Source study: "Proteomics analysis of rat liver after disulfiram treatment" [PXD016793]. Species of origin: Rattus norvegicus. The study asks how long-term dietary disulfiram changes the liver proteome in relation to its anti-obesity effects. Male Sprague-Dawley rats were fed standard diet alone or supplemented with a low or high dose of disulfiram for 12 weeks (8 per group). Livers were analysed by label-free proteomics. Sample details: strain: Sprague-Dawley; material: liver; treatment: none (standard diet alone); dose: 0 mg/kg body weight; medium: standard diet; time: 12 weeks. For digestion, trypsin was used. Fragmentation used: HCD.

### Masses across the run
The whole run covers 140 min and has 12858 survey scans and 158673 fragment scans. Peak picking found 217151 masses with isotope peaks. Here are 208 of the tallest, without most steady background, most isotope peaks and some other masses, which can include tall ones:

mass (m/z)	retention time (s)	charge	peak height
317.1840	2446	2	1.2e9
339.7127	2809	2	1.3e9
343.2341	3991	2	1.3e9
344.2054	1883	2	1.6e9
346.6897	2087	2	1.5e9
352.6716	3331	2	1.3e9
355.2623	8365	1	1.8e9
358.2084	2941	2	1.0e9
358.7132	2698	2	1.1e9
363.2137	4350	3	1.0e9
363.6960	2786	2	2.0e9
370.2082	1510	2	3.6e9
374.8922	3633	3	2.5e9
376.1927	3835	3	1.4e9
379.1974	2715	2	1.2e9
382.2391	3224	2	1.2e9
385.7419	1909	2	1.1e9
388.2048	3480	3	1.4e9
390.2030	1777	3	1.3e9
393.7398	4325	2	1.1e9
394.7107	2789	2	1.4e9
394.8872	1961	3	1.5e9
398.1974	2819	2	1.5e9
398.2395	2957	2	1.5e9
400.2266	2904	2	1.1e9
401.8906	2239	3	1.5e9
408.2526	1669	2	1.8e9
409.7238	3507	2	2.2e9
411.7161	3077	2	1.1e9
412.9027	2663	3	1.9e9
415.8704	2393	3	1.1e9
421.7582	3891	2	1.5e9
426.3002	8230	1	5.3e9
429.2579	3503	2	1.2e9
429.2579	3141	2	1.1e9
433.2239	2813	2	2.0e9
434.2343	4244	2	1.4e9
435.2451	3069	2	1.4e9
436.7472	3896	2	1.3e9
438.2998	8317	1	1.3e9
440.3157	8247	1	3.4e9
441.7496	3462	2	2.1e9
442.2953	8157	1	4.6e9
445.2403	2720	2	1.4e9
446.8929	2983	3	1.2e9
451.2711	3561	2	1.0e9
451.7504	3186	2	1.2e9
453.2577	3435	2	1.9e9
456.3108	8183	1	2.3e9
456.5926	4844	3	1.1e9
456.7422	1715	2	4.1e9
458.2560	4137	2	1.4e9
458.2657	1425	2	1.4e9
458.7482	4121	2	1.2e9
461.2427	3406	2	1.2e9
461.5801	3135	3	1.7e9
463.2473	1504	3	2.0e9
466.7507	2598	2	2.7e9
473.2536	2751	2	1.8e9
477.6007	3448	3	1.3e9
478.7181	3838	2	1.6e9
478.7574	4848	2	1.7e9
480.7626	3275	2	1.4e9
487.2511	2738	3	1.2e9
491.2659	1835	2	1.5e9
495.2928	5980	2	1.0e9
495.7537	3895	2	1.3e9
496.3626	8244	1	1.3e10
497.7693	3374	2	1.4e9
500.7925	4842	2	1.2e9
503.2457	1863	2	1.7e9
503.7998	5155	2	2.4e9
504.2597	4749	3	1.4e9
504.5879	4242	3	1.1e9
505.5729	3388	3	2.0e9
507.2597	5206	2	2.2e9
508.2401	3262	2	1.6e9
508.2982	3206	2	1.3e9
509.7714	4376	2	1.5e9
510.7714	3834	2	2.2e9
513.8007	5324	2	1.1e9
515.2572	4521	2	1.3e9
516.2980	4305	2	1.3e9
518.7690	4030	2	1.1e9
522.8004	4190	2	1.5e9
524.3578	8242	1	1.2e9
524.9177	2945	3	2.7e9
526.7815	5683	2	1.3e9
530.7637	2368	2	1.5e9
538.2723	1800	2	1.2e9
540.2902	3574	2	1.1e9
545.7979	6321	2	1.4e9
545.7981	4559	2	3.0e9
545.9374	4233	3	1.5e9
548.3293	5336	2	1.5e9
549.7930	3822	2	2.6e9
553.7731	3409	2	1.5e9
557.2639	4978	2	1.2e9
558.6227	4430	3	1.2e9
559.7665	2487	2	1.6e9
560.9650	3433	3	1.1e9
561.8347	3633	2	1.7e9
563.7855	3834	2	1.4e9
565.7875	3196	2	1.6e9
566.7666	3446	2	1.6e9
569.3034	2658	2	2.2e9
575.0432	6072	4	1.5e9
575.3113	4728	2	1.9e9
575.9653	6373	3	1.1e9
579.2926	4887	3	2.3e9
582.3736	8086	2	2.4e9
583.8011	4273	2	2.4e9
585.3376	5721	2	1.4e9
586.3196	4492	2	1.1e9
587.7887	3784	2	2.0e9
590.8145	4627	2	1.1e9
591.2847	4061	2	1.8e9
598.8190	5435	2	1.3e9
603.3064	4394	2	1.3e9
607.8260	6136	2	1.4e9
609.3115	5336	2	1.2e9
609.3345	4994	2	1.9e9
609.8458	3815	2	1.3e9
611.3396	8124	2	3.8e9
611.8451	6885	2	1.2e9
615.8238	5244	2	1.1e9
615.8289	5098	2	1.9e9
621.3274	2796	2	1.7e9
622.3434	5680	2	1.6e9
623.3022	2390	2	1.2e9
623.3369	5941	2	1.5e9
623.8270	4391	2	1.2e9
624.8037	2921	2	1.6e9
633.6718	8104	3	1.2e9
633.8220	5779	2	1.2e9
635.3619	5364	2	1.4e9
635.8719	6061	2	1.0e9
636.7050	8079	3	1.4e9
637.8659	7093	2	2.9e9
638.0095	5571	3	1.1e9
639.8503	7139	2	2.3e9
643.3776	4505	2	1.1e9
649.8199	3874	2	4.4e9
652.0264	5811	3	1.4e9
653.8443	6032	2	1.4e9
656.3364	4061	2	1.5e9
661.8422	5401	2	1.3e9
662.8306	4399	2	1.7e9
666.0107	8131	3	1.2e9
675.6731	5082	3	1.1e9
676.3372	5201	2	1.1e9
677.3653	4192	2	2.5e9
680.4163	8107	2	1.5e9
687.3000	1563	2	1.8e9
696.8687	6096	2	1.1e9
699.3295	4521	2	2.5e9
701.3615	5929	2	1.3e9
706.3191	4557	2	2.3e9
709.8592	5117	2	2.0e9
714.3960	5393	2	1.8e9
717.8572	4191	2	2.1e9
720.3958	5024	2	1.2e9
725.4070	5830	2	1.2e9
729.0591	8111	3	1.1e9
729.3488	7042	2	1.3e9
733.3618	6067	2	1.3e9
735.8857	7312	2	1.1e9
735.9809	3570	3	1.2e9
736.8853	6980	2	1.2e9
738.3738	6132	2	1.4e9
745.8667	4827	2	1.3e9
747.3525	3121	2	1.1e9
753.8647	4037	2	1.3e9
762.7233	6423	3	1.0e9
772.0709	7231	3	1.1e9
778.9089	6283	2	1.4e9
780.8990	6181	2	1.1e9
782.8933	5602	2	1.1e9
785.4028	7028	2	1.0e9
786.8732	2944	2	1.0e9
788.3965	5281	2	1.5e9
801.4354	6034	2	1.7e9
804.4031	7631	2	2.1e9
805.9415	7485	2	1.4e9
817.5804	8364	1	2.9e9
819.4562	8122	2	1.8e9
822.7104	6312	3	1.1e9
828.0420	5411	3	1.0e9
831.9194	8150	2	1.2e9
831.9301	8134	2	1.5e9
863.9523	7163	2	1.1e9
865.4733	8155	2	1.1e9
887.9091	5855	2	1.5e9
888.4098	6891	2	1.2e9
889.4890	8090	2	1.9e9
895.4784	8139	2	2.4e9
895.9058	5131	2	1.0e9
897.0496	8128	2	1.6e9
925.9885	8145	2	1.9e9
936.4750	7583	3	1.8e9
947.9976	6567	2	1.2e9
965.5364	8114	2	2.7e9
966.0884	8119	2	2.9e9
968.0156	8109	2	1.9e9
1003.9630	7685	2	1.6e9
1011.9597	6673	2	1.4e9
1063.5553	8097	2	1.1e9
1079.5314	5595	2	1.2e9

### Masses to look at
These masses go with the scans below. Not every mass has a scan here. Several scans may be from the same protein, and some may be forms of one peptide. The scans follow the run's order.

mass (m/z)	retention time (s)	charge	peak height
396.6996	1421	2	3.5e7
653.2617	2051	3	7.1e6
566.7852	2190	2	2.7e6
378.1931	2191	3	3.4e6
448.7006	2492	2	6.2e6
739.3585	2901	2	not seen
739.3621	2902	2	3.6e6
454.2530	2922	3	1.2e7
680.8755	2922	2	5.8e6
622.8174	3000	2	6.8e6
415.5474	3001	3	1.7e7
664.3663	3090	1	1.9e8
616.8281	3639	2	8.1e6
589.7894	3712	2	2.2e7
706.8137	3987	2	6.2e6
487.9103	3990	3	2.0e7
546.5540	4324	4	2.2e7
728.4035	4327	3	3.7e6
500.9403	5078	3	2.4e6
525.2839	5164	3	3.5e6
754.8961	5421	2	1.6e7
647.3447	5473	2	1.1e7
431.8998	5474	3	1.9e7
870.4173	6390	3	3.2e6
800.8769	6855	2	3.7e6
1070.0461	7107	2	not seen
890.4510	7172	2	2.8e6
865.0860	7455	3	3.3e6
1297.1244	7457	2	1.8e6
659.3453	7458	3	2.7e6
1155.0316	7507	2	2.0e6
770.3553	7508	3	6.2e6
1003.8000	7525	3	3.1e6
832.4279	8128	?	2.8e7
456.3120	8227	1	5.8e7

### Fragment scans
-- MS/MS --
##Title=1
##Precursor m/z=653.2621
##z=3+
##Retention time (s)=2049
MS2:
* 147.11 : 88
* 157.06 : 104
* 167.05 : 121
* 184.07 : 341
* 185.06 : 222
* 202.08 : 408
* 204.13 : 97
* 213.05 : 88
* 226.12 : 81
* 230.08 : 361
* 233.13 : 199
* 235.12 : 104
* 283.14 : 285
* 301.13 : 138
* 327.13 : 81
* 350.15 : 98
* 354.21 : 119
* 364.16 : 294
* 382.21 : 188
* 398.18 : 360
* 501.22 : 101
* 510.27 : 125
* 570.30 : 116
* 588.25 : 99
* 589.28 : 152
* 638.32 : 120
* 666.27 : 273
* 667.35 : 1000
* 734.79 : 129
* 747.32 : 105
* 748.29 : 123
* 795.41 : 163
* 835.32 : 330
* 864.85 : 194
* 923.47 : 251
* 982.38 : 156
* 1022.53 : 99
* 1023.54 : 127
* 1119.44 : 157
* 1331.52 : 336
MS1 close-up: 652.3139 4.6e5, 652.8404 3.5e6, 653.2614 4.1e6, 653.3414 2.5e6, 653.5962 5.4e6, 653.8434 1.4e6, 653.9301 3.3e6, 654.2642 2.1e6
Proposed sequence: NDPYHPDHFSC(cam)SHC(cam)GK (almost certain)
Peak identities: 147.11 -> y1, 204.13 -> y2, 364.16 -> y3, 501.22 -> y4, 588.25 -> y5, 748.29 -> y6, 835.32 -> y7, 982.38 -> y8, 1119.44 -> y9, 1331.52 -> y11, 666.27 -> y11 2+, 734.79 -> y12 2+, 864.85 -> y14 2+, 230.08 -> b2, 327.13 -> b3, 213.05 -> b2-NH3, 202.08 -> a2, 235.12 -> internal HP, 301.13 -> internal YH, 350.15 -> internal HPD, 398.18 -> internal PYH, 747.32 -> internal PYHPDH

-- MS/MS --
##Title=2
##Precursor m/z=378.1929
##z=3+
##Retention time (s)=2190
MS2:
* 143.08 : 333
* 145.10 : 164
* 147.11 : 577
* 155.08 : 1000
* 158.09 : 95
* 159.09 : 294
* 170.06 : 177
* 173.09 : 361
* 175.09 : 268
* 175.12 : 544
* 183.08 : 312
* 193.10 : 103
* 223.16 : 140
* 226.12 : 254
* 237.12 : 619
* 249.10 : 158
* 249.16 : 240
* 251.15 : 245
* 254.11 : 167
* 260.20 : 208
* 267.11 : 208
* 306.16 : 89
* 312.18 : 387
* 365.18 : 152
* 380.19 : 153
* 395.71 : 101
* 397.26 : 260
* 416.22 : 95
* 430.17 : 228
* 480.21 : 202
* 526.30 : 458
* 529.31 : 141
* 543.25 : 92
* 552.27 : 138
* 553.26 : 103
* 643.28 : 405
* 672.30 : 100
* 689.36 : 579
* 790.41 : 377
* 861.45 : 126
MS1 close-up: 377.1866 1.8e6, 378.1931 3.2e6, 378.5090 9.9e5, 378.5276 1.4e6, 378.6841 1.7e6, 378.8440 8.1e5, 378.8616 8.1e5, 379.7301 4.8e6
Proposed sequence: EAAATYEHIK (almost certain)
Peak identities: 147.11 -> y1, 260.20 -> y2, 397.26 -> y3, 526.30 -> y4, 689.36 -> y5, 790.41 -> y6, 395.71 -> y6 2+, 861.45 -> y7, 183.08 -> b2-H2O, 254.11 -> b3-H2O, 173.09 -> a2, 380.19 -> internal EHI, 430.17 -> internal YEH, 543.25 -> internal YEHI

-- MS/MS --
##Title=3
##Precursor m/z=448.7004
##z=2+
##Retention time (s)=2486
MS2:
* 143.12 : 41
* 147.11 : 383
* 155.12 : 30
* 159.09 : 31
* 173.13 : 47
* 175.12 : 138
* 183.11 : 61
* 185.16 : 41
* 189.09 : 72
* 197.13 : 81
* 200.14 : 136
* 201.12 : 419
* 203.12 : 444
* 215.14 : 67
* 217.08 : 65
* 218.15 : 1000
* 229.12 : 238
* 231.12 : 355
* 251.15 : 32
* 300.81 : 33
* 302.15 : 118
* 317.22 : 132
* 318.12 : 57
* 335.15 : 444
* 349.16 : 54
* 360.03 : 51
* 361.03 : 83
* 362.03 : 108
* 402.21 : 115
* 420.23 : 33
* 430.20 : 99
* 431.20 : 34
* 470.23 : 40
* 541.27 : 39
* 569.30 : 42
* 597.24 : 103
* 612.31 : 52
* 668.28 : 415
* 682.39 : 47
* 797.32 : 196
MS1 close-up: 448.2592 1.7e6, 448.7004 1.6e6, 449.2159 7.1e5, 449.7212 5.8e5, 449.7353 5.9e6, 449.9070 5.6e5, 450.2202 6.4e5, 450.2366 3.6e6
Proposed sequence: VEAFDC(cam)R (almost certain)
Peak identities: 175.12 -> y1, 335.15 -> y2, 597.24 -> y4, 668.28 -> y5, 797.32 -> y6, 229.12 -> b2, 318.12 -> y2-NH3, 201.12 -> a2

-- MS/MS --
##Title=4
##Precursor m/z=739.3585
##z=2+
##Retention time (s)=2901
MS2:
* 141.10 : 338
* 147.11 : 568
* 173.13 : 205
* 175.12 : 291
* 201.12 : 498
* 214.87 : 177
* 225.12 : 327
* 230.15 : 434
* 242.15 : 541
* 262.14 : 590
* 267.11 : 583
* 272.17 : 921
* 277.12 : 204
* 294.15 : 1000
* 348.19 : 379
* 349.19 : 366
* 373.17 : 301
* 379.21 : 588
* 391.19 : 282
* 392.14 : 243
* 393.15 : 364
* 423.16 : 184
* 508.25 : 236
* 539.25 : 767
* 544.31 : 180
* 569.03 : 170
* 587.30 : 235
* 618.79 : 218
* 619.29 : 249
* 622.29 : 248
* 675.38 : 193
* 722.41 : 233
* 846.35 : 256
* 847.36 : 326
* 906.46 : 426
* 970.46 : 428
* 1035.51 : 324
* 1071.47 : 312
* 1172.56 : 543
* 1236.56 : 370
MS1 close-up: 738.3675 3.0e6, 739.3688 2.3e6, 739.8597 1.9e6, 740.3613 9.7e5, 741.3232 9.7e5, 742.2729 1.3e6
Proposed sequence: LQHENTFSNIM(ox)K (almost certain)
Peak identities: 147.11 -> y1, 294.15 -> y2, 970.46 -> y8, 1236.56 -> y10, 618.79 -> y10 2+, 242.15 -> b2, 379.21 -> b3, 508.25 -> b4, 622.29 -> b5, 1071.47 -> b9, 230.15 -> y2-CH4SO, 277.12 -> y2-NH3, 544.31 -> y5-CH4SO, 1035.51 -> y9-CH4SO, 1172.56 -> y10-CH4SO, 225.12 -> b2-NH3

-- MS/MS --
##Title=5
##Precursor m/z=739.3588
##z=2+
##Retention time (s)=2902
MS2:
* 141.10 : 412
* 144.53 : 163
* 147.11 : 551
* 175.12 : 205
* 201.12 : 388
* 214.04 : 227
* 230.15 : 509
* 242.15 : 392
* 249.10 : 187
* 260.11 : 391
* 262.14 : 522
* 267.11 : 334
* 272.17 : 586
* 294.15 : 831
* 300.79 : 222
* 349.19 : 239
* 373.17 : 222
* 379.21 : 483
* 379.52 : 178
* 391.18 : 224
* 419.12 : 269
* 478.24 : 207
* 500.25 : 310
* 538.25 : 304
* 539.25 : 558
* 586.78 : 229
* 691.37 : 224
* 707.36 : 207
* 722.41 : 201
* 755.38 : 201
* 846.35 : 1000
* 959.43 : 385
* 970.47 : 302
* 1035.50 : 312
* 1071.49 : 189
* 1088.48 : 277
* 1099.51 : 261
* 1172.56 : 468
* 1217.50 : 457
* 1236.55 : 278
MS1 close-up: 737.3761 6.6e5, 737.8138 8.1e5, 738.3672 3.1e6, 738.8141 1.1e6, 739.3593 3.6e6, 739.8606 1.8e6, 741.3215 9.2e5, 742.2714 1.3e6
Same precursor as scan 4 and at about the same time. Shared peaks include that scan's b2, b3, b9, y1, y2, y8 and y10.
Proposed sequence: LQHENTFSNIM(ox)K (almost certain)
Peak identities: 147.11 -> y1, 294.15 -> y2, 755.38 -> y6, 970.47 -> y8, 1099.51 -> y9, 1236.55 -> y10, 242.15 -> b2, 379.21 -> b3, 1071.49 -> b9, 230.15 -> y2-CH4SO, 1172.56 -> y10-CH4SO, 707.36 -> precursor-CH4SO 2+

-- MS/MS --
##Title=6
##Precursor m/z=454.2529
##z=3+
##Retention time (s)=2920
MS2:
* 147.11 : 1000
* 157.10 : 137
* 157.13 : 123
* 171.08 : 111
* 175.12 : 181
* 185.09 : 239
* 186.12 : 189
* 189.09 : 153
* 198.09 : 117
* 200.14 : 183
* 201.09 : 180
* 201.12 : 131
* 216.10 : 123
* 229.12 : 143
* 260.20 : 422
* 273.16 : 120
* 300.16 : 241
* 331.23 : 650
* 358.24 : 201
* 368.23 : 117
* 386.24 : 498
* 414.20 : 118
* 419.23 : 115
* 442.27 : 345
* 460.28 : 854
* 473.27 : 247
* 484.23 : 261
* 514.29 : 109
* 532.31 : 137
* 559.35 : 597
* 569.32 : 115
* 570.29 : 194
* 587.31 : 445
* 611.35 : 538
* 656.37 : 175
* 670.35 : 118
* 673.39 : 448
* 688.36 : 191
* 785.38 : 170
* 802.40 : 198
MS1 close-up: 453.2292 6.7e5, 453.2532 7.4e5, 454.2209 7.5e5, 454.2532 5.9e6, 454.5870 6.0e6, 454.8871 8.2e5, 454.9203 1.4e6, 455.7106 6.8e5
Proposed sequence: KGSISNTNVEALK (almost certain)
Peak identities: 147.11 -> y1, 260.20 -> y2, 331.23 -> y3, 460.28 -> y4, 559.35 -> y5, 673.39 -> y6, 186.12 -> b2, 273.16 -> b3, 386.24 -> b4, 473.27 -> b5, 587.31 -> b6, 688.36 -> b7, 802.40 -> b8, 442.27 -> y4-H2O, 656.37 -> y6-NH3, 368.23 -> b4-H2O, 570.29 -> b6-NH3, 670.35 -> b7-H2O, 785.38 -> b8-NH3, 358.24 -> a4, 198.09 -> internal NT-H2O, 201.09 -> internal EA, 201.12 -> internal SI, 216.10 -> internal NT, 229.12 -> internal VE, 300.16 -> internal VEA, 414.20 -> internal NVEA

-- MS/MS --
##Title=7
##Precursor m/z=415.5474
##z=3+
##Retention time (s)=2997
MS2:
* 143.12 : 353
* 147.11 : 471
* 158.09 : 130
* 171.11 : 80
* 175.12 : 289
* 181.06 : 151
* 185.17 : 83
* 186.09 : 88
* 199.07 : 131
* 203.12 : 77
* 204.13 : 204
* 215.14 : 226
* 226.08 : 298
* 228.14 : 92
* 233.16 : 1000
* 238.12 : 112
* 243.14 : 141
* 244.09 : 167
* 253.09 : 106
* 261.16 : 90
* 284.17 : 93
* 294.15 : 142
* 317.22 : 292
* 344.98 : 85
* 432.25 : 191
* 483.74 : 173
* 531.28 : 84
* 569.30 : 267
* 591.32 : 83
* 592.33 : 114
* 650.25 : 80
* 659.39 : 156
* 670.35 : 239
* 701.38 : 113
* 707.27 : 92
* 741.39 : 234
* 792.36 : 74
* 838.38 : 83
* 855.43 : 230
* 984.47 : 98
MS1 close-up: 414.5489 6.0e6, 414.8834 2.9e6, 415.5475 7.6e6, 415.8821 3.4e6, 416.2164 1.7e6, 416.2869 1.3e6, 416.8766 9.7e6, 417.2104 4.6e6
Proposed sequence: FIENATHDGLK (almost certain)
Peak identities: 147.11 -> y1, 317.22 -> y3, 432.25 -> y4, 569.30 -> y5, 670.35 -> y6, 741.39 -> y7, 855.43 -> y8, 984.47 -> y9, 261.16 -> b2, 483.74 -> y9-H2O 2+, 233.16 -> a2, 143.12 -> internal GL-CO, 158.09 -> internal NA-CO, 171.11 -> internal GL, 186.09 -> internal NA, 215.14 -> internal IE-CO, 226.08 -> internal EN-H2O, 243.14 -> internal IE, 244.09 -> internal EN, 253.09 -> internal HD

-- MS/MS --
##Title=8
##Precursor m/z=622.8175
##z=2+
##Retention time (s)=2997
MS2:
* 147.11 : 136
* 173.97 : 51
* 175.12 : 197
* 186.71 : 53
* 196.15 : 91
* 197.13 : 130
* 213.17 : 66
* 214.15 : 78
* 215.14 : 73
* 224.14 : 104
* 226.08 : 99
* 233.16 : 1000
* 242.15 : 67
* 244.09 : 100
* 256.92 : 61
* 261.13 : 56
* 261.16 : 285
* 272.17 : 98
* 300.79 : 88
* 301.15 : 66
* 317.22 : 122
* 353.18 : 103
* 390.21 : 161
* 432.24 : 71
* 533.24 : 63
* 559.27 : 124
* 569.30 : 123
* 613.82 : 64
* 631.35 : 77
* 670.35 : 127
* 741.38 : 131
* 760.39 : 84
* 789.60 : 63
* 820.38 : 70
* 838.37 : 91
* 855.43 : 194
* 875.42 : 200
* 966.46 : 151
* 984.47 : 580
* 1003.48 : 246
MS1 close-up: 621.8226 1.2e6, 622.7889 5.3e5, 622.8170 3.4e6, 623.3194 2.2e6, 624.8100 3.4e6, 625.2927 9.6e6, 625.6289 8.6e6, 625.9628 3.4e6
Same neutral mass as scan 7, at another charge and at about the same time. Shared peaks include scan 7's y1, y3, y4, y5, y6, y7, y8 and y9.
Proposed sequence: FIENATHDGLK (almost certain)
Peak identities: 147.11 -> y1, 317.22 -> y3, 432.24 -> y4, 569.30 -> y5, 670.35 -> y6, 741.38 -> y7, 855.43 -> y8, 984.47 -> y9, 261.16 -> b2, 966.46 -> y9-H2O, 233.16 -> a2, 226.08 -> internal EN-H2O, 244.09 -> internal EN

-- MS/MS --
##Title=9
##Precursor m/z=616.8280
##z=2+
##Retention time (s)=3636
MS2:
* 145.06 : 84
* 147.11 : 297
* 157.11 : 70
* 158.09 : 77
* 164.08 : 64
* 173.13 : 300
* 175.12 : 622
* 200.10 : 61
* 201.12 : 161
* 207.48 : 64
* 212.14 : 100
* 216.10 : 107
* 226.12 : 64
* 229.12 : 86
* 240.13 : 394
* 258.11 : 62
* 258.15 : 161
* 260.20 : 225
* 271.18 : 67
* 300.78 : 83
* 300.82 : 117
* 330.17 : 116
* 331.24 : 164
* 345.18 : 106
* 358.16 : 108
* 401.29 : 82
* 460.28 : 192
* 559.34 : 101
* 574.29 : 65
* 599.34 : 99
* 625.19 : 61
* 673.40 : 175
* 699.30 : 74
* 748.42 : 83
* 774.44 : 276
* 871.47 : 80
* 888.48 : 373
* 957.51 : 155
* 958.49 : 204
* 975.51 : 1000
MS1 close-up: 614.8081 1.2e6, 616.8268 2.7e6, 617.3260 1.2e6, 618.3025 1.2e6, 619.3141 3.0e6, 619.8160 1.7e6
Compared with scan 6, the neutral mass is about 128.10 Da lighter. Recurring here: scan 6's y1, y2, y3, y4, y5 and y6. Shifted by that mass: scan 6's b3 to 145.06 (b2 here), b4 to 258.15 (b3 here), b5 to 345.18 (b4 here).
Proposed sequence: GSISNTNVEALK (almost certain)
Peak identities: 147.11 -> y1, 260.20 -> y2, 331.24 -> y3, 460.28 -> y4, 559.34 -> y5, 673.40 -> y6, 774.44 -> y7, 888.48 -> y8, 975.51 -> y9, 145.06 -> b2, 258.15 -> b3, 345.18 -> b4, 871.47 -> y8-NH3, 957.51 -> y9-H2O, 958.49 -> y9-NH3, 240.13 -> b3-H2O, 173.13 -> internal SI-CO, 201.12 -> internal SI, 216.10 -> internal NT, 229.12 -> internal VE

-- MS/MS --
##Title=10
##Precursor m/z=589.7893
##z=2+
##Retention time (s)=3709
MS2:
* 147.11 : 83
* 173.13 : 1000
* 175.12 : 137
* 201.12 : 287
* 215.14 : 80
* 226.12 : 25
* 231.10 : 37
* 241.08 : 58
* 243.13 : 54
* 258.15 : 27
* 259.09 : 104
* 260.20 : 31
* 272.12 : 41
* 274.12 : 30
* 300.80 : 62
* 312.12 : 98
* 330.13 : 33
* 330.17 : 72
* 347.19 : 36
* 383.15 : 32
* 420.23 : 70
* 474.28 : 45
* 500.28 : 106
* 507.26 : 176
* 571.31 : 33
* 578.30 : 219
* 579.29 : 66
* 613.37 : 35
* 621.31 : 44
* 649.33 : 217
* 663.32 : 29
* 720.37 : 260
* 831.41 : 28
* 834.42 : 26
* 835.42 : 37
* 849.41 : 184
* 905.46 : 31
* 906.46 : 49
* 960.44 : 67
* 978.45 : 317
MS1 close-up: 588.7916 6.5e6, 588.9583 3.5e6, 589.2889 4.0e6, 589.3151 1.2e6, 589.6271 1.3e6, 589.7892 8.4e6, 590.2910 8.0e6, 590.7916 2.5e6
Proposed sequence: SIEEAAASC(cam)IK (almost certain)
Peak identities: 147.11 -> y1, 260.20 -> y2, 420.23 -> y3, 507.26 -> y4, 578.30 -> y5, 649.33 -> y6, 720.37 -> y7, 849.41 -> y8, 978.45 -> y9, 201.12 -> b2, 330.17 -> b3, 831.41 -> y8-H2O, 960.44 -> y9-H2O, 173.13 -> a2, 215.14 -> internal IE-CO, 231.10 -> internal EE-CO, 241.08 -> internal EE-H2O, 243.13 -> internal IE, 259.09 -> internal EE, 272.12 -> internal EAA, 274.12 -> internal C(cam)I, 312.12 -> internal EEA-H2O, 330.13 -> internal EEA

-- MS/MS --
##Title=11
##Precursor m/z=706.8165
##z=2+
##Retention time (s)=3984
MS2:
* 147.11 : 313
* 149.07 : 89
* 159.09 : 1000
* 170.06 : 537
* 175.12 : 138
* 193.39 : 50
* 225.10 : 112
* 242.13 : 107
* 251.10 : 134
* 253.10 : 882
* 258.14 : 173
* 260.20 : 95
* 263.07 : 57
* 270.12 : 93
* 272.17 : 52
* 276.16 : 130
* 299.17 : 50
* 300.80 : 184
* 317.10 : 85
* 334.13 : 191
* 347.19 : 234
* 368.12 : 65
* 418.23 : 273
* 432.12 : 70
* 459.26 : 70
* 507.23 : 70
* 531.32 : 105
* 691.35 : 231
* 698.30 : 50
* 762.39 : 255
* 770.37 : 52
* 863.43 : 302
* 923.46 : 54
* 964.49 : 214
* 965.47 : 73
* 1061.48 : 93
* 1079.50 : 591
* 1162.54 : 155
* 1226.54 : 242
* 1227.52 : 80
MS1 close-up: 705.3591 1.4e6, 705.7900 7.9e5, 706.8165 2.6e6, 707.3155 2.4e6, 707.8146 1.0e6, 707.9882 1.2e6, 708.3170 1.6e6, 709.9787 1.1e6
Proposed sequence: WM(ox)DTTAC(cam)LAAEK (almost certain)
Peak identities: 147.11 -> y1, 276.16 -> y2, 347.19 -> y3, 418.23 -> y4, 531.32 -> y5, 691.35 -> y6, 762.39 -> y7, 863.43 -> y8, 964.49 -> y9, 1079.50 -> y10, 1226.54 -> y11, 334.13 -> b2, 258.14 -> y2-H2O, 1061.48 -> y10-H2O, 1162.54 -> y11-CH4SO, 270.12 -> b2-CH4SO, 698.30 -> precursor-NH3 2+, 263.07 -> internal M(ox)D, 159.09 -> imm W

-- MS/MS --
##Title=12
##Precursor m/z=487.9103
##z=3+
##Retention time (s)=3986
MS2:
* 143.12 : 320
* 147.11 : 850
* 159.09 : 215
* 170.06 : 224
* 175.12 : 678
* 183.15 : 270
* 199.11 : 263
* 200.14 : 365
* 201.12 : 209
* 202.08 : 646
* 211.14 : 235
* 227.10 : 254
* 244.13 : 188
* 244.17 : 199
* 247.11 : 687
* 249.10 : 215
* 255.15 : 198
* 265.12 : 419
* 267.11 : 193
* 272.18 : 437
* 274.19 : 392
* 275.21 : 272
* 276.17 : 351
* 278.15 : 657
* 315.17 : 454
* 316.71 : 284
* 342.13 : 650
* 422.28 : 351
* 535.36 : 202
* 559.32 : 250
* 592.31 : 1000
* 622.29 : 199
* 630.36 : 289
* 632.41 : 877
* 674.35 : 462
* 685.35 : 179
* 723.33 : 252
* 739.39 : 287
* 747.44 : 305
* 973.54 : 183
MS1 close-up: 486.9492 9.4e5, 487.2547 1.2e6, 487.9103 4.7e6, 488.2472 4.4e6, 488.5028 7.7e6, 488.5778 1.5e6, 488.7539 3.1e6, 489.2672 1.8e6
Compared with scan 4, the neutral mass is about 15.99 Da lighter. The peaks in common include that scan's b5 and y1. Shifted by that mass: scan 4's y2 to 278.15.
Proposed sequence: LQHENTFSNIMK (highly likely)
Peak identities: 147.11 -> y1, 278.15 -> y2, 592.31 -> y5, 739.39 -> y6, 622.29 -> b5, 723.33 -> b6, 315.17 -> internal SNI
Probable second peptide in the scan: EYVAKEEQPEDPLFKK (4+, m/z 488.25): 275.21 -> y2, 422.28 -> y3, 535.36 -> y4, 632.41 -> y5, 747.44 -> y6, 973.54 -> y8

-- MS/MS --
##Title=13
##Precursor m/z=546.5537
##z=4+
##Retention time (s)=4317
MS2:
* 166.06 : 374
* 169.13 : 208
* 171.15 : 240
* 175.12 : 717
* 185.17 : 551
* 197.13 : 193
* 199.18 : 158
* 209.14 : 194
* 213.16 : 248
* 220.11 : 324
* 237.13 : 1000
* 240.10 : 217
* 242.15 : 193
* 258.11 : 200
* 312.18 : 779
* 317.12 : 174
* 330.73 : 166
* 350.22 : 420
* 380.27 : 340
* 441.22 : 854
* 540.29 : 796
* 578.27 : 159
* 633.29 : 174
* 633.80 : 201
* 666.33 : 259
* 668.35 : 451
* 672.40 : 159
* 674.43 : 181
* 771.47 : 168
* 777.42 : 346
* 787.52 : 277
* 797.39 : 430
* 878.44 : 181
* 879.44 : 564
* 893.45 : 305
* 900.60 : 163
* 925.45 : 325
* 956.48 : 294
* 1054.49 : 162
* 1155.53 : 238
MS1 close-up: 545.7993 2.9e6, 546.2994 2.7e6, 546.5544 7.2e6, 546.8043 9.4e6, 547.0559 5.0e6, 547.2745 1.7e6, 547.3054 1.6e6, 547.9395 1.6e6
Proposed sequence: VHLKPVLLQTEQEQVEHR (almost certain)
Peak identities: 175.12 -> y1, 312.18 -> y2, 441.22 -> y3, 540.29 -> y4, 668.35 -> y5, 797.39 -> y6, 925.45 -> y7, 1054.49 -> y8, 1155.53 -> y9, 578.27 -> y9 2+, 237.13 -> b2, 350.22 -> b3, 674.43 -> b6, 787.52 -> b7, 900.60 -> b8, 633.29 -> y10-H2O 2+, 633.80 -> y10-NH3 2+, 209.14 -> a2, 169.13 -> internal PV-CO, 185.17 -> internal VL-CO, 197.13 -> internal PV, 213.16 -> internal VL, 240.10 -> internal EQ-H2O, 242.15 -> internal LQ, 258.11 -> internal EQ

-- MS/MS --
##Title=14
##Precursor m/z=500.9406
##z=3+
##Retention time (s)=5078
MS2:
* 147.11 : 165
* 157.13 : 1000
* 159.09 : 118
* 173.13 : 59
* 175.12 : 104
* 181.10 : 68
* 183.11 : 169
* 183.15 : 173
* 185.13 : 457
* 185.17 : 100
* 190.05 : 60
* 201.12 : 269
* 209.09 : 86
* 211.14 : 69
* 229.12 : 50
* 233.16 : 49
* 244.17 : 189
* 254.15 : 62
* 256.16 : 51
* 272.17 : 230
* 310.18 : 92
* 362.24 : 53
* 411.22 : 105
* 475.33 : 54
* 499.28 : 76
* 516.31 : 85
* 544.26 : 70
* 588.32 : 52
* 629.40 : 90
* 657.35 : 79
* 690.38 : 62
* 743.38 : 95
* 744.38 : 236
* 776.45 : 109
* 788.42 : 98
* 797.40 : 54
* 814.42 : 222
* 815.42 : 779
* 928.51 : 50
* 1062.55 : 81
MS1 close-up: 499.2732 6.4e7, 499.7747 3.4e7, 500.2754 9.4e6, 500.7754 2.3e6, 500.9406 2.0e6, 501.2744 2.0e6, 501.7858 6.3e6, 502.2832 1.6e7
Proposed sequence: EVPLGTQWDISKK (highly likely)
Peak identities: 147.11 -> y1, 362.24 -> y3, 475.33 -> y4, 1062.55 -> y9, 588.32 -> y10 2+, 229.12 -> b2, 201.12 -> a2, 159.09 -> imm W

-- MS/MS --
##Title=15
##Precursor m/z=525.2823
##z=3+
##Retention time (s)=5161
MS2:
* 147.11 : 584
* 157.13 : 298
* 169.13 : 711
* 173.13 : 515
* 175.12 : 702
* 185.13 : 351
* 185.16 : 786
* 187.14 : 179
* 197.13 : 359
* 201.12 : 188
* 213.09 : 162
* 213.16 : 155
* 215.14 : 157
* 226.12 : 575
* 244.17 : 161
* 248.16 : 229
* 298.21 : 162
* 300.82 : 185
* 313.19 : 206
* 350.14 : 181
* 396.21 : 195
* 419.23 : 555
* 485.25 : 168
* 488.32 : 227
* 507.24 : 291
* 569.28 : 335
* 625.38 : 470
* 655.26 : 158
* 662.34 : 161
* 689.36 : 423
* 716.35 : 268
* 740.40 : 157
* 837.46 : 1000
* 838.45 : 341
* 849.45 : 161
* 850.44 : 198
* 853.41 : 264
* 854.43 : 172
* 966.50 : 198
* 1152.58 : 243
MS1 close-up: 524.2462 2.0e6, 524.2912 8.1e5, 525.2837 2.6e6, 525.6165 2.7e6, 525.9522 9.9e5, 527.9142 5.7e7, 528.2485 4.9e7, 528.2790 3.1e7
Proposed sequence: VPPQSVIHFYSATK (almost certain)
Peak identities: 147.11 -> y1, 248.16 -> y2, 569.28 -> y5, 716.35 -> y6, 853.41 -> y7, 966.50 -> y8, 1152.58 -> y10, 689.36 -> y12 2+, 197.13 -> b2, 169.13 -> a2

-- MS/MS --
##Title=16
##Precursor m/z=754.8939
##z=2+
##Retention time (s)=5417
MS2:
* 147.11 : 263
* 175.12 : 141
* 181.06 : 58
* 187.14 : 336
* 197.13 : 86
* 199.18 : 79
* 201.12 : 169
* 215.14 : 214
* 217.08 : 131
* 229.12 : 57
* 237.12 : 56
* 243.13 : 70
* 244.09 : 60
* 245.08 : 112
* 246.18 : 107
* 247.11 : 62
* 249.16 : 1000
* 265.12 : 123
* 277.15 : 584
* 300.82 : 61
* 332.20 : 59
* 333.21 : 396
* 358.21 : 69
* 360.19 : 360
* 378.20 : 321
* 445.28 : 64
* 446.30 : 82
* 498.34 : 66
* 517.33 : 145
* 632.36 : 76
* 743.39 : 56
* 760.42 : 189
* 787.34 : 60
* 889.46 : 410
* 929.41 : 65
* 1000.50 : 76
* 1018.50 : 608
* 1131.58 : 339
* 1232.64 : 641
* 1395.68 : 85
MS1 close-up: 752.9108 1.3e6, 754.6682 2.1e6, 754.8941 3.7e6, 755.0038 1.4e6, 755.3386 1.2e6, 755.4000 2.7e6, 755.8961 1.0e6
Proposed sequence: IYTLEEQDAISVK (almost certain)
Peak identities: 147.11 -> y1, 246.18 -> y2, 333.21 -> y3, 446.30 -> y4, 517.33 -> y5, 632.36 -> y6, 760.42 -> y7, 889.46 -> y8, 1018.50 -> y9, 1131.58 -> y10, 1232.64 -> y11, 1395.68 -> y12, 277.15 -> b2, 378.20 -> b3, 743.39 -> y7-NH3, 1000.50 -> y9-H2O, 360.19 -> b3-H2O, 249.16 -> a2, 187.14 -> internal TL-CO, 197.13 -> internal TL-H2O, 201.12 -> internal IS, 215.14 -> internal TL, 237.12 -> internal YT-CO, 243.13 -> internal LE, 244.09 -> internal QD, 247.11 -> internal YT-H2O, 265.12 -> internal YT

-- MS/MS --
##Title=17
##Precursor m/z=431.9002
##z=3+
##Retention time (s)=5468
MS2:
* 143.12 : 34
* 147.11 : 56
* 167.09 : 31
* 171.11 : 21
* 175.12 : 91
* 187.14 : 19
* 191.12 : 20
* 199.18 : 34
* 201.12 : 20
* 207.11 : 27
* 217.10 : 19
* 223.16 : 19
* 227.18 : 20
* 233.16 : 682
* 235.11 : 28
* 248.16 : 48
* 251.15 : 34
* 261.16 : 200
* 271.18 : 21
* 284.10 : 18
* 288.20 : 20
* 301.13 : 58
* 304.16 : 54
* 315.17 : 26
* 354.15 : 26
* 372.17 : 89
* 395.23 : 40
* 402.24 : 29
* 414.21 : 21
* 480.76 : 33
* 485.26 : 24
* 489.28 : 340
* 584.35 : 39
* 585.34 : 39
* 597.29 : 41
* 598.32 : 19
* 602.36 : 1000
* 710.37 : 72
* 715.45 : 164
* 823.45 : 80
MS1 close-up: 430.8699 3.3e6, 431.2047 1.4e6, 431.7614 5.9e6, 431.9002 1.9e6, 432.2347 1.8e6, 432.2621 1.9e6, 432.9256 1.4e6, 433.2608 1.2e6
Proposed sequence: VAYHLLSDFTK (highly likely)
Peak identities: 147.11 -> y1, 248.16 -> y2, 395.23 -> y3, 597.29 -> y5, 710.37 -> y6, 823.45 -> y7, 480.76 -> y8 2+, 171.11 -> b2, 143.12 -> a2

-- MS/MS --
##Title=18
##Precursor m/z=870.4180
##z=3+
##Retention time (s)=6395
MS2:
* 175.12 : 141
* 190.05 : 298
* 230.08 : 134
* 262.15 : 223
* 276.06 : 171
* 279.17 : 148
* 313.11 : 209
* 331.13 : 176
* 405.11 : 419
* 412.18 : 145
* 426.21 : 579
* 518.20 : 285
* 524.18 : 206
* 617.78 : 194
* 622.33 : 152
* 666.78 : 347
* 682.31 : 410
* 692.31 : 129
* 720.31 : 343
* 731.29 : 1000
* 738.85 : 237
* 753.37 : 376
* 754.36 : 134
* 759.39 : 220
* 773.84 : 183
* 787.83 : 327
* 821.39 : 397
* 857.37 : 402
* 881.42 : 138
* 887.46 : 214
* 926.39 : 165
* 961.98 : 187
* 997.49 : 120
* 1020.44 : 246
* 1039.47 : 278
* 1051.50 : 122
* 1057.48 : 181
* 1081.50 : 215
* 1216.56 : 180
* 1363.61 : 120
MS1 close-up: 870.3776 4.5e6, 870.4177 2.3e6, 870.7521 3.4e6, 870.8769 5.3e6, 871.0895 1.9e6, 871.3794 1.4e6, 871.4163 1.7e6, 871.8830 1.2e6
Proposed sequence: (ac)-M(ox)EPTVAPGEVLM(ox)SQAIQPAHADSR (highly likely)
Peak identities: 175.12 -> y1, 262.15 -> y2, 753.37 -> y7, 881.42 -> y8, 961.98 -> y18 2+, 997.49 -> y19 2+, 190.05 -> b1, 1081.50 -> b20 2+, 1051.50 -> b10-H2O

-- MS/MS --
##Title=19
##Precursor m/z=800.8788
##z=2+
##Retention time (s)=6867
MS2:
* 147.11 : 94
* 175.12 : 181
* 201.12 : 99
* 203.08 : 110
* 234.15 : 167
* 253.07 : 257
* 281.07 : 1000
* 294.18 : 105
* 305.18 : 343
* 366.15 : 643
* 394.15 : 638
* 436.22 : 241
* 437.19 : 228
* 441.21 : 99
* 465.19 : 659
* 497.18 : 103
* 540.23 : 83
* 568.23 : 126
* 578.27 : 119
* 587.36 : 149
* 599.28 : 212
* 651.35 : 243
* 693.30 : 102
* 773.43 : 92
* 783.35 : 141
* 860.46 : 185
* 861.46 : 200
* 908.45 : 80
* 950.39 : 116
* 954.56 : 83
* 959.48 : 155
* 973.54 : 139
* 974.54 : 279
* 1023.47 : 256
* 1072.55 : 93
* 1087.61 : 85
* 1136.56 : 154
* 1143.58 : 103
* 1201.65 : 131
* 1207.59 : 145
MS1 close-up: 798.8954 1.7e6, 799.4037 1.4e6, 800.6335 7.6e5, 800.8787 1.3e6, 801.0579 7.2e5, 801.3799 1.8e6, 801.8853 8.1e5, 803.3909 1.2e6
Proposed sequence: C(pyrocam)HLAIDEQPLM(ox)FK (more likely than not)
Peak identities: 147.11 -> y1, 294.18 -> y2, 441.21 -> y3, 651.35 -> y5, 908.45 -> y7, 1023.47 -> y8, 1136.56 -> y9, 1207.59 -> y10, 281.07 -> b2, 394.15 -> b3, 465.19 -> b4, 578.27 -> b5, 693.30 -> b6, 950.39 -> b8, 587.36 -> y5-CH4SO, 1072.55 -> y9-CH4SO, 253.07 -> a2

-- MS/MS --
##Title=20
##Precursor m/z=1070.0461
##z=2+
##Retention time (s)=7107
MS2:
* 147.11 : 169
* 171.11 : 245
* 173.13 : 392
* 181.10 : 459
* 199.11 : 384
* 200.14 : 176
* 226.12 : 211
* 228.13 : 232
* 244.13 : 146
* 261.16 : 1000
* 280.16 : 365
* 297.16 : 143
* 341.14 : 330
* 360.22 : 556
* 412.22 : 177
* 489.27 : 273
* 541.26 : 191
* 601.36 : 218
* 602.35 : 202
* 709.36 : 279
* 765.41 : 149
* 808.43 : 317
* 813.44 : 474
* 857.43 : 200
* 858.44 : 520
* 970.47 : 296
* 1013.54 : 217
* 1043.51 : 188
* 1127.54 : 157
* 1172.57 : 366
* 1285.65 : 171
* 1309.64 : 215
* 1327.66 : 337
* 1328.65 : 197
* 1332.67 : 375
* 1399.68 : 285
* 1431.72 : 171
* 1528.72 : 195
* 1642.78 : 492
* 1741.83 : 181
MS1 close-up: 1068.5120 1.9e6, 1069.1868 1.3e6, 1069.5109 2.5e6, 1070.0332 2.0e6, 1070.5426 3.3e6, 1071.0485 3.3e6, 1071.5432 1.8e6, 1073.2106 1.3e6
Proposed sequence: SIPTVNENLENYYLEVNK (highly likely)
Peak identities: 147.11 -> y1, 261.16 -> y2, 360.22 -> y3, 489.27 -> y4, 602.35 -> y5, 765.41 -> y6, 244.13 -> y2-NH3, 280.16 -> b3-H2O, 173.13 -> a2, 412.22 -> internal PTVN, 541.26 -> internal PTVNE

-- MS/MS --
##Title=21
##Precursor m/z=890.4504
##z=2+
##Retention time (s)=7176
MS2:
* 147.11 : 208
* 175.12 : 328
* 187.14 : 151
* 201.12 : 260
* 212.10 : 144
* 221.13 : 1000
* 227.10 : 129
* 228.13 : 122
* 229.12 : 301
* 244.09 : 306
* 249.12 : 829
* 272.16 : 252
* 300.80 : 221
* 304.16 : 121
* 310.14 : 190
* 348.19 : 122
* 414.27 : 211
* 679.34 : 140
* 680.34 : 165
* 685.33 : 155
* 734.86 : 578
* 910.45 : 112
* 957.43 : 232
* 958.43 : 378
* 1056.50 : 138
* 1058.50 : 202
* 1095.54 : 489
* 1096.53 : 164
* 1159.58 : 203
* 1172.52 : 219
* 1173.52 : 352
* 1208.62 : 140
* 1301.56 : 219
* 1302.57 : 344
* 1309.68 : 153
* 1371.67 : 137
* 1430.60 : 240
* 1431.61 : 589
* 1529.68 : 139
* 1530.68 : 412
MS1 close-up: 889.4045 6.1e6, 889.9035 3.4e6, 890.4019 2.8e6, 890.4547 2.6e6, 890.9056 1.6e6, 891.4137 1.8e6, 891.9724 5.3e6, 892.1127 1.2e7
Proposed sequence: ENVQTIGQIELC(cam)FTK (highly likely)
Peak identities: 147.11 -> y1, 1095.54 -> y9, 1208.62 -> y10, 1309.68 -> y11, 244.09 -> b2

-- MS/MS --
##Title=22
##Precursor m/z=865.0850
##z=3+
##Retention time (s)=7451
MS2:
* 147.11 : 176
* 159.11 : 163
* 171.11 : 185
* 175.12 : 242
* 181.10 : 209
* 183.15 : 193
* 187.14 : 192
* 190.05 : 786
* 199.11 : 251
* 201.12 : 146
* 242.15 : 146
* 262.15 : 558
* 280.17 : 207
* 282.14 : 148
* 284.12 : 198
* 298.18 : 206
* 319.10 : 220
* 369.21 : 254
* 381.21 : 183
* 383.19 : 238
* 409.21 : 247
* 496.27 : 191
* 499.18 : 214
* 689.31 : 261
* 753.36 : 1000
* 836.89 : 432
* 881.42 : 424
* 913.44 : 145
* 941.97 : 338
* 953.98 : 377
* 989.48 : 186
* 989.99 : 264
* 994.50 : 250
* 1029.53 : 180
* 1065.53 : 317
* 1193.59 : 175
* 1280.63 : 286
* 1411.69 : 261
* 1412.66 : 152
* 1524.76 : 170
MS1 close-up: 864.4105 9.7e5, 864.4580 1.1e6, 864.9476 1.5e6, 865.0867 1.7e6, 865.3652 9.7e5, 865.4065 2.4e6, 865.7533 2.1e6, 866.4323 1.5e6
Relative to scan 18, the neutral mass is about 16.00 Da lighter. The peaks in common include scan 18's b1, y1, y2, y7 and y8. Moved by the same mass, divided by the ion's charge: that scan's y18 2+ to 953.98, y19 2+ to 989.48.
Proposed sequence: (ac)-M(ox)EPTVAPGEVLMSQAIQPAHADSR (almost certain)
Peak identities: 175.12 -> y1, 262.15 -> y2, 753.36 -> y7, 881.42 -> y8, 994.50 -> y9, 1065.53 -> y10, 1193.59 -> y11, 1280.63 -> y12, 1411.69 -> y13, 1524.76 -> y14, 953.98 -> y18 2+, 989.48 -> y19 2+, 190.05 -> b1, 319.10 -> b2, 499.18 -> b4-H2O, 171.11 -> internal VA, 181.10 -> internal PT-H2O, 199.11 -> internal PT, 201.12 -> internal TV, 242.15 -> internal IQ, 280.17 -> internal PTV-H2O, 284.12 -> internal PGE, 298.18 -> internal PTV, 369.21 -> internal PTVA, 383.19 -> internal PGEV, 989.99 -> y19 2+ M+1

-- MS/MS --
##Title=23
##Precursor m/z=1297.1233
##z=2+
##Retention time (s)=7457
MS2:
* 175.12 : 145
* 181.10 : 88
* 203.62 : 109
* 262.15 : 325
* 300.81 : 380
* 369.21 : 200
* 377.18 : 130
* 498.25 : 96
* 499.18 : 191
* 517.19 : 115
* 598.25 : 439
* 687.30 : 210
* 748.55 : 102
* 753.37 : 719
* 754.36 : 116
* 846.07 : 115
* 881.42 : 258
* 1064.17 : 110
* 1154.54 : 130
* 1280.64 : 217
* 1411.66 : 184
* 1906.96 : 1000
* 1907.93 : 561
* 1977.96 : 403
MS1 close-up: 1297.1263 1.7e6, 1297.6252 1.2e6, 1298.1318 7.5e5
Same neutral mass as scan 22, in a different charge state and at about the same time. The peaks in common include scan 22's y1, y2, y7, y8, y12 and y13.
Proposed sequence: (ac)-M(ox)EPTVAPGEVLMSQAIQPAHADSR (highly likely)
Peak identities: 175.12 -> y1, 262.15 -> y2, 377.18 -> y3, 753.37 -> y7, 881.42 -> y8, 1280.64 -> y12, 1411.66 -> y13, 1906.96 -> y18, 1977.96 -> y19, 517.19 -> b4, 687.30 -> b6, 754.36 -> y14-NH3 2+, 499.18 -> b4-H2O, 598.25 -> b5-H2O, 369.21 -> internal PTVA

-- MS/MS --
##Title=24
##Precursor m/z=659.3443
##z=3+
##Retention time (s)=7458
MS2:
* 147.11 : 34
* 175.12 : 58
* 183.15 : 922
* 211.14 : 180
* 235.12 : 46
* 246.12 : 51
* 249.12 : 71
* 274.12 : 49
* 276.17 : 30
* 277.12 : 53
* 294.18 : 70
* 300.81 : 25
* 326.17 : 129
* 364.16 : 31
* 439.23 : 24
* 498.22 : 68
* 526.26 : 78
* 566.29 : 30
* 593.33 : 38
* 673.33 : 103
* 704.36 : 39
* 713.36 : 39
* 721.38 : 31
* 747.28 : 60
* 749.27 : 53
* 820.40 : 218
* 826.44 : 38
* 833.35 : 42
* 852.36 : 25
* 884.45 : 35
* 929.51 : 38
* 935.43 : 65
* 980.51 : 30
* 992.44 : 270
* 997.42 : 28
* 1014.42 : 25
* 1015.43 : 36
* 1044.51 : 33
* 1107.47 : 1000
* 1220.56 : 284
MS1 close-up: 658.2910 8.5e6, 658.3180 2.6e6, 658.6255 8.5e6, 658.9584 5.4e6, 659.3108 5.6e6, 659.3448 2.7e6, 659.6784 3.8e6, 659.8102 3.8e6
Proposed sequence: FEIKPSINYYQLADFK (highly likely)
Peak identities: 147.11 -> y1, 294.18 -> y2, 593.33 -> y5, 721.38 -> y6, 884.45 -> y7, 277.12 -> b2, 929.51 -> b8, 276.17 -> y2-H2O, 704.36 -> y6-NH3, 249.12 -> a2
Probable second peptide in the scan: SWAM(ox)LFASGGFK (2+, m/z 659.32): 274.12 -> b2, 566.29 -> y6, 713.36 -> y7, 826.44 -> y8, 1044.51 -> y10

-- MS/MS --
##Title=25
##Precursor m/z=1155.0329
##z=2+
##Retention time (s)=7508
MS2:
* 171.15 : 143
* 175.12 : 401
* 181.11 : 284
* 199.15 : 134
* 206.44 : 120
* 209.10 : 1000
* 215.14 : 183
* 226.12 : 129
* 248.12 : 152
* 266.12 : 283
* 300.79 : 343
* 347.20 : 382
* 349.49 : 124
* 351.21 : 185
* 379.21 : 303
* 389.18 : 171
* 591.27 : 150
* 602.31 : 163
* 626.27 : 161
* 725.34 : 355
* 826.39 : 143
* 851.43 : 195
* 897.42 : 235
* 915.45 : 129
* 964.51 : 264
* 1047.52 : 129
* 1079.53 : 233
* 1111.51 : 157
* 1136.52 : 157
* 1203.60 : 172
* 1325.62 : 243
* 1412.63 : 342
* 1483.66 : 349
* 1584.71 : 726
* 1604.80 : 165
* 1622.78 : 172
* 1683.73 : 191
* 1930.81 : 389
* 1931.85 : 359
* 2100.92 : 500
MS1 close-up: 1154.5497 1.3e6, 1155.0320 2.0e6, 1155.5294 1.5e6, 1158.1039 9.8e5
Proposed sequence: HAGISC(cam)VTASMDDILFEDTAR (almost certain)
Peak identities: 175.12 -> y1, 347.20 -> y3, 591.27 -> y5, 851.43 -> y7, 964.51 -> y8, 1079.53 -> y9, 1325.62 -> y11, 1412.63 -> y12, 1483.66 -> y13, 1584.71 -> y14, 2100.92 -> y19, 209.10 -> b2, 266.12 -> b3, 379.21 -> b4, 626.27 -> b6, 725.34 -> b7, 826.39 -> b8, 897.42 -> b9, 248.12 -> b3-H2O, 181.11 -> a2, 351.21 -> a4

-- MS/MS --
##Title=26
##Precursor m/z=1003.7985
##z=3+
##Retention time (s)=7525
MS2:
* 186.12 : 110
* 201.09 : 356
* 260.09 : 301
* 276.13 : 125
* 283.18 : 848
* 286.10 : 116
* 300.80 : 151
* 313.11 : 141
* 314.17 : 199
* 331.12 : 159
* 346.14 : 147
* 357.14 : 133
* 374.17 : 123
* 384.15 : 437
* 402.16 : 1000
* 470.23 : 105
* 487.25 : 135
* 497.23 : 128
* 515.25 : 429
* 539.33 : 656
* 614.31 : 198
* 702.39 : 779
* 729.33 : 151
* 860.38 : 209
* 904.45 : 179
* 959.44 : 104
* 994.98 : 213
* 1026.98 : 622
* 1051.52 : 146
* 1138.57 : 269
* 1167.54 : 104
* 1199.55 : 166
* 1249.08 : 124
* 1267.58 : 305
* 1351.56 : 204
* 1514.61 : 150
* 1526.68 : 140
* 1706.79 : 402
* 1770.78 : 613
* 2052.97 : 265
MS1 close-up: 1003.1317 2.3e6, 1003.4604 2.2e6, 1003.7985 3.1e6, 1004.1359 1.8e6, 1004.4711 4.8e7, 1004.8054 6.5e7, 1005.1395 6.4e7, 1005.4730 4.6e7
Proposed sequence: no peptide assigned
A peptide near this m/z would explain some peaks: SGDAAIVDMVPGKPM(ox)C(cam)VESFSDYPPLGR (3+, m/z 1004.47): 260.09 -> b3, 331.12 -> b4, 402.16 -> b5, 515.25 -> b6, 539.33 -> y5, 614.31 -> b7, 702.39 -> y6, 860.38 -> b9, 904.45 -> y8, 1051.52 -> y9, 1770.78 -> y15

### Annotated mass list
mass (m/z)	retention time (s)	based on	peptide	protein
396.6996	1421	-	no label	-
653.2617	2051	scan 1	NDPYHPDHFSC(cam)SHC(cam)GK	Lims2
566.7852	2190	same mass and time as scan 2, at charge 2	EAAATYEHIK	Dhrs11
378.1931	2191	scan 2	EAAATYEHIK	Dhrs11
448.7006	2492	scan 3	VEAFDC(cam)R	Acot12
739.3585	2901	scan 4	LQHENTFSNIM(ox)K	Acot12
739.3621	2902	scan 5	LQHENTFSNIM(ox)K	Acot12
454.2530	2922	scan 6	KGSISNTNVEALK	Acot12
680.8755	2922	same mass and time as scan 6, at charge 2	KGSISNTNVEALK	Acot12
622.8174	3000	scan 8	FIENATHDGLK	Acot12
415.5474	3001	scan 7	FIENATHDGLK	Acot12
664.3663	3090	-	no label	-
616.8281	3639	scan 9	GSISNTNVEALK	Acot12
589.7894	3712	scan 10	SIEEAAASC(cam)IK	Acot12
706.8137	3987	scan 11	WM(ox)DTTAC(cam)LAAEK	Acot12
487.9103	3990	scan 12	LQHENTFSNIMK	Acot12
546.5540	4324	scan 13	VHLKPVLLQTEQEQVEHR	Acot12
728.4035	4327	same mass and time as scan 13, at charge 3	VHLKPVLLQTEQEQVEHR	Acot12
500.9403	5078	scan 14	EVPLGTQWDISKK	Acot12
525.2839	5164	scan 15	VPPQSVIHFYSATK	Dhrs11
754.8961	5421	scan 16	IYTLEEQDAISVK	Acot12
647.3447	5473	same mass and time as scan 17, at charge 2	VAYHLLSDFTK	Acot12
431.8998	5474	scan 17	VAYHLLSDFTK	Acot12
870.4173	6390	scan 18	(ac)-M(ox)EPTVAPGEVLM(ox)SQAIQPAHADSR	Acot12
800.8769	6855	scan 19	C(pyrocam)HLAIDEQPLM(ox)FK (uncertain)	Lims2, if the peptide is right
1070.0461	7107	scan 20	SIPTVNENLENYYLEVNK	Lum
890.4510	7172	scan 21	ENVQTIGQIELC(cam)FTK	Rnaset2
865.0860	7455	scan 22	(ac)-M(ox)EPTVAPGEVLMSQAIQPAHADSR	Acot12
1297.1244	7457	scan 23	(ac)-M(ox)EPTVAPGEVLMSQAIQPAHADSR	Acot12
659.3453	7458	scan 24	FEIKPSINYYQLADFK	Rnaset2
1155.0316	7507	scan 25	HAGISC(cam)VTASMDDILFEDTAR	Acot12
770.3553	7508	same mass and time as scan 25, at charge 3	HAGISC(cam)VTASMDDILFEDTAR	Acot12
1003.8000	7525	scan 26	no label	-
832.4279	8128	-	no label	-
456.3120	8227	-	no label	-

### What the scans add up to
- Scans 2 and 15: 2 peptides of Dehydrogenase/reductase SDR family member 11 (Dhrs11, G3V978). These scans cover residues 227-240 and 286-295 of its 330 residues.
- Scans 3, 4, 5, 6, 7, 8, 9, 10, 11, 12, 13, 14, 16, 17, 18, 22, 23 and 25: 13 peptides of Acetyl-coenzyme A thioesterase (Acot12, Q99NB7). These scans cover residues 1-24, 35-67, 122-139, 149-160, 266-272, 337-361, 380-392, 403-413 and 532-553 of its 556 residues.
- Scans 21 and 24: 2 peptides of Rnaset2 protein (Rnaset2, B5DF79). These scans cover residues 156-171 and 193-207 of its 329 residues.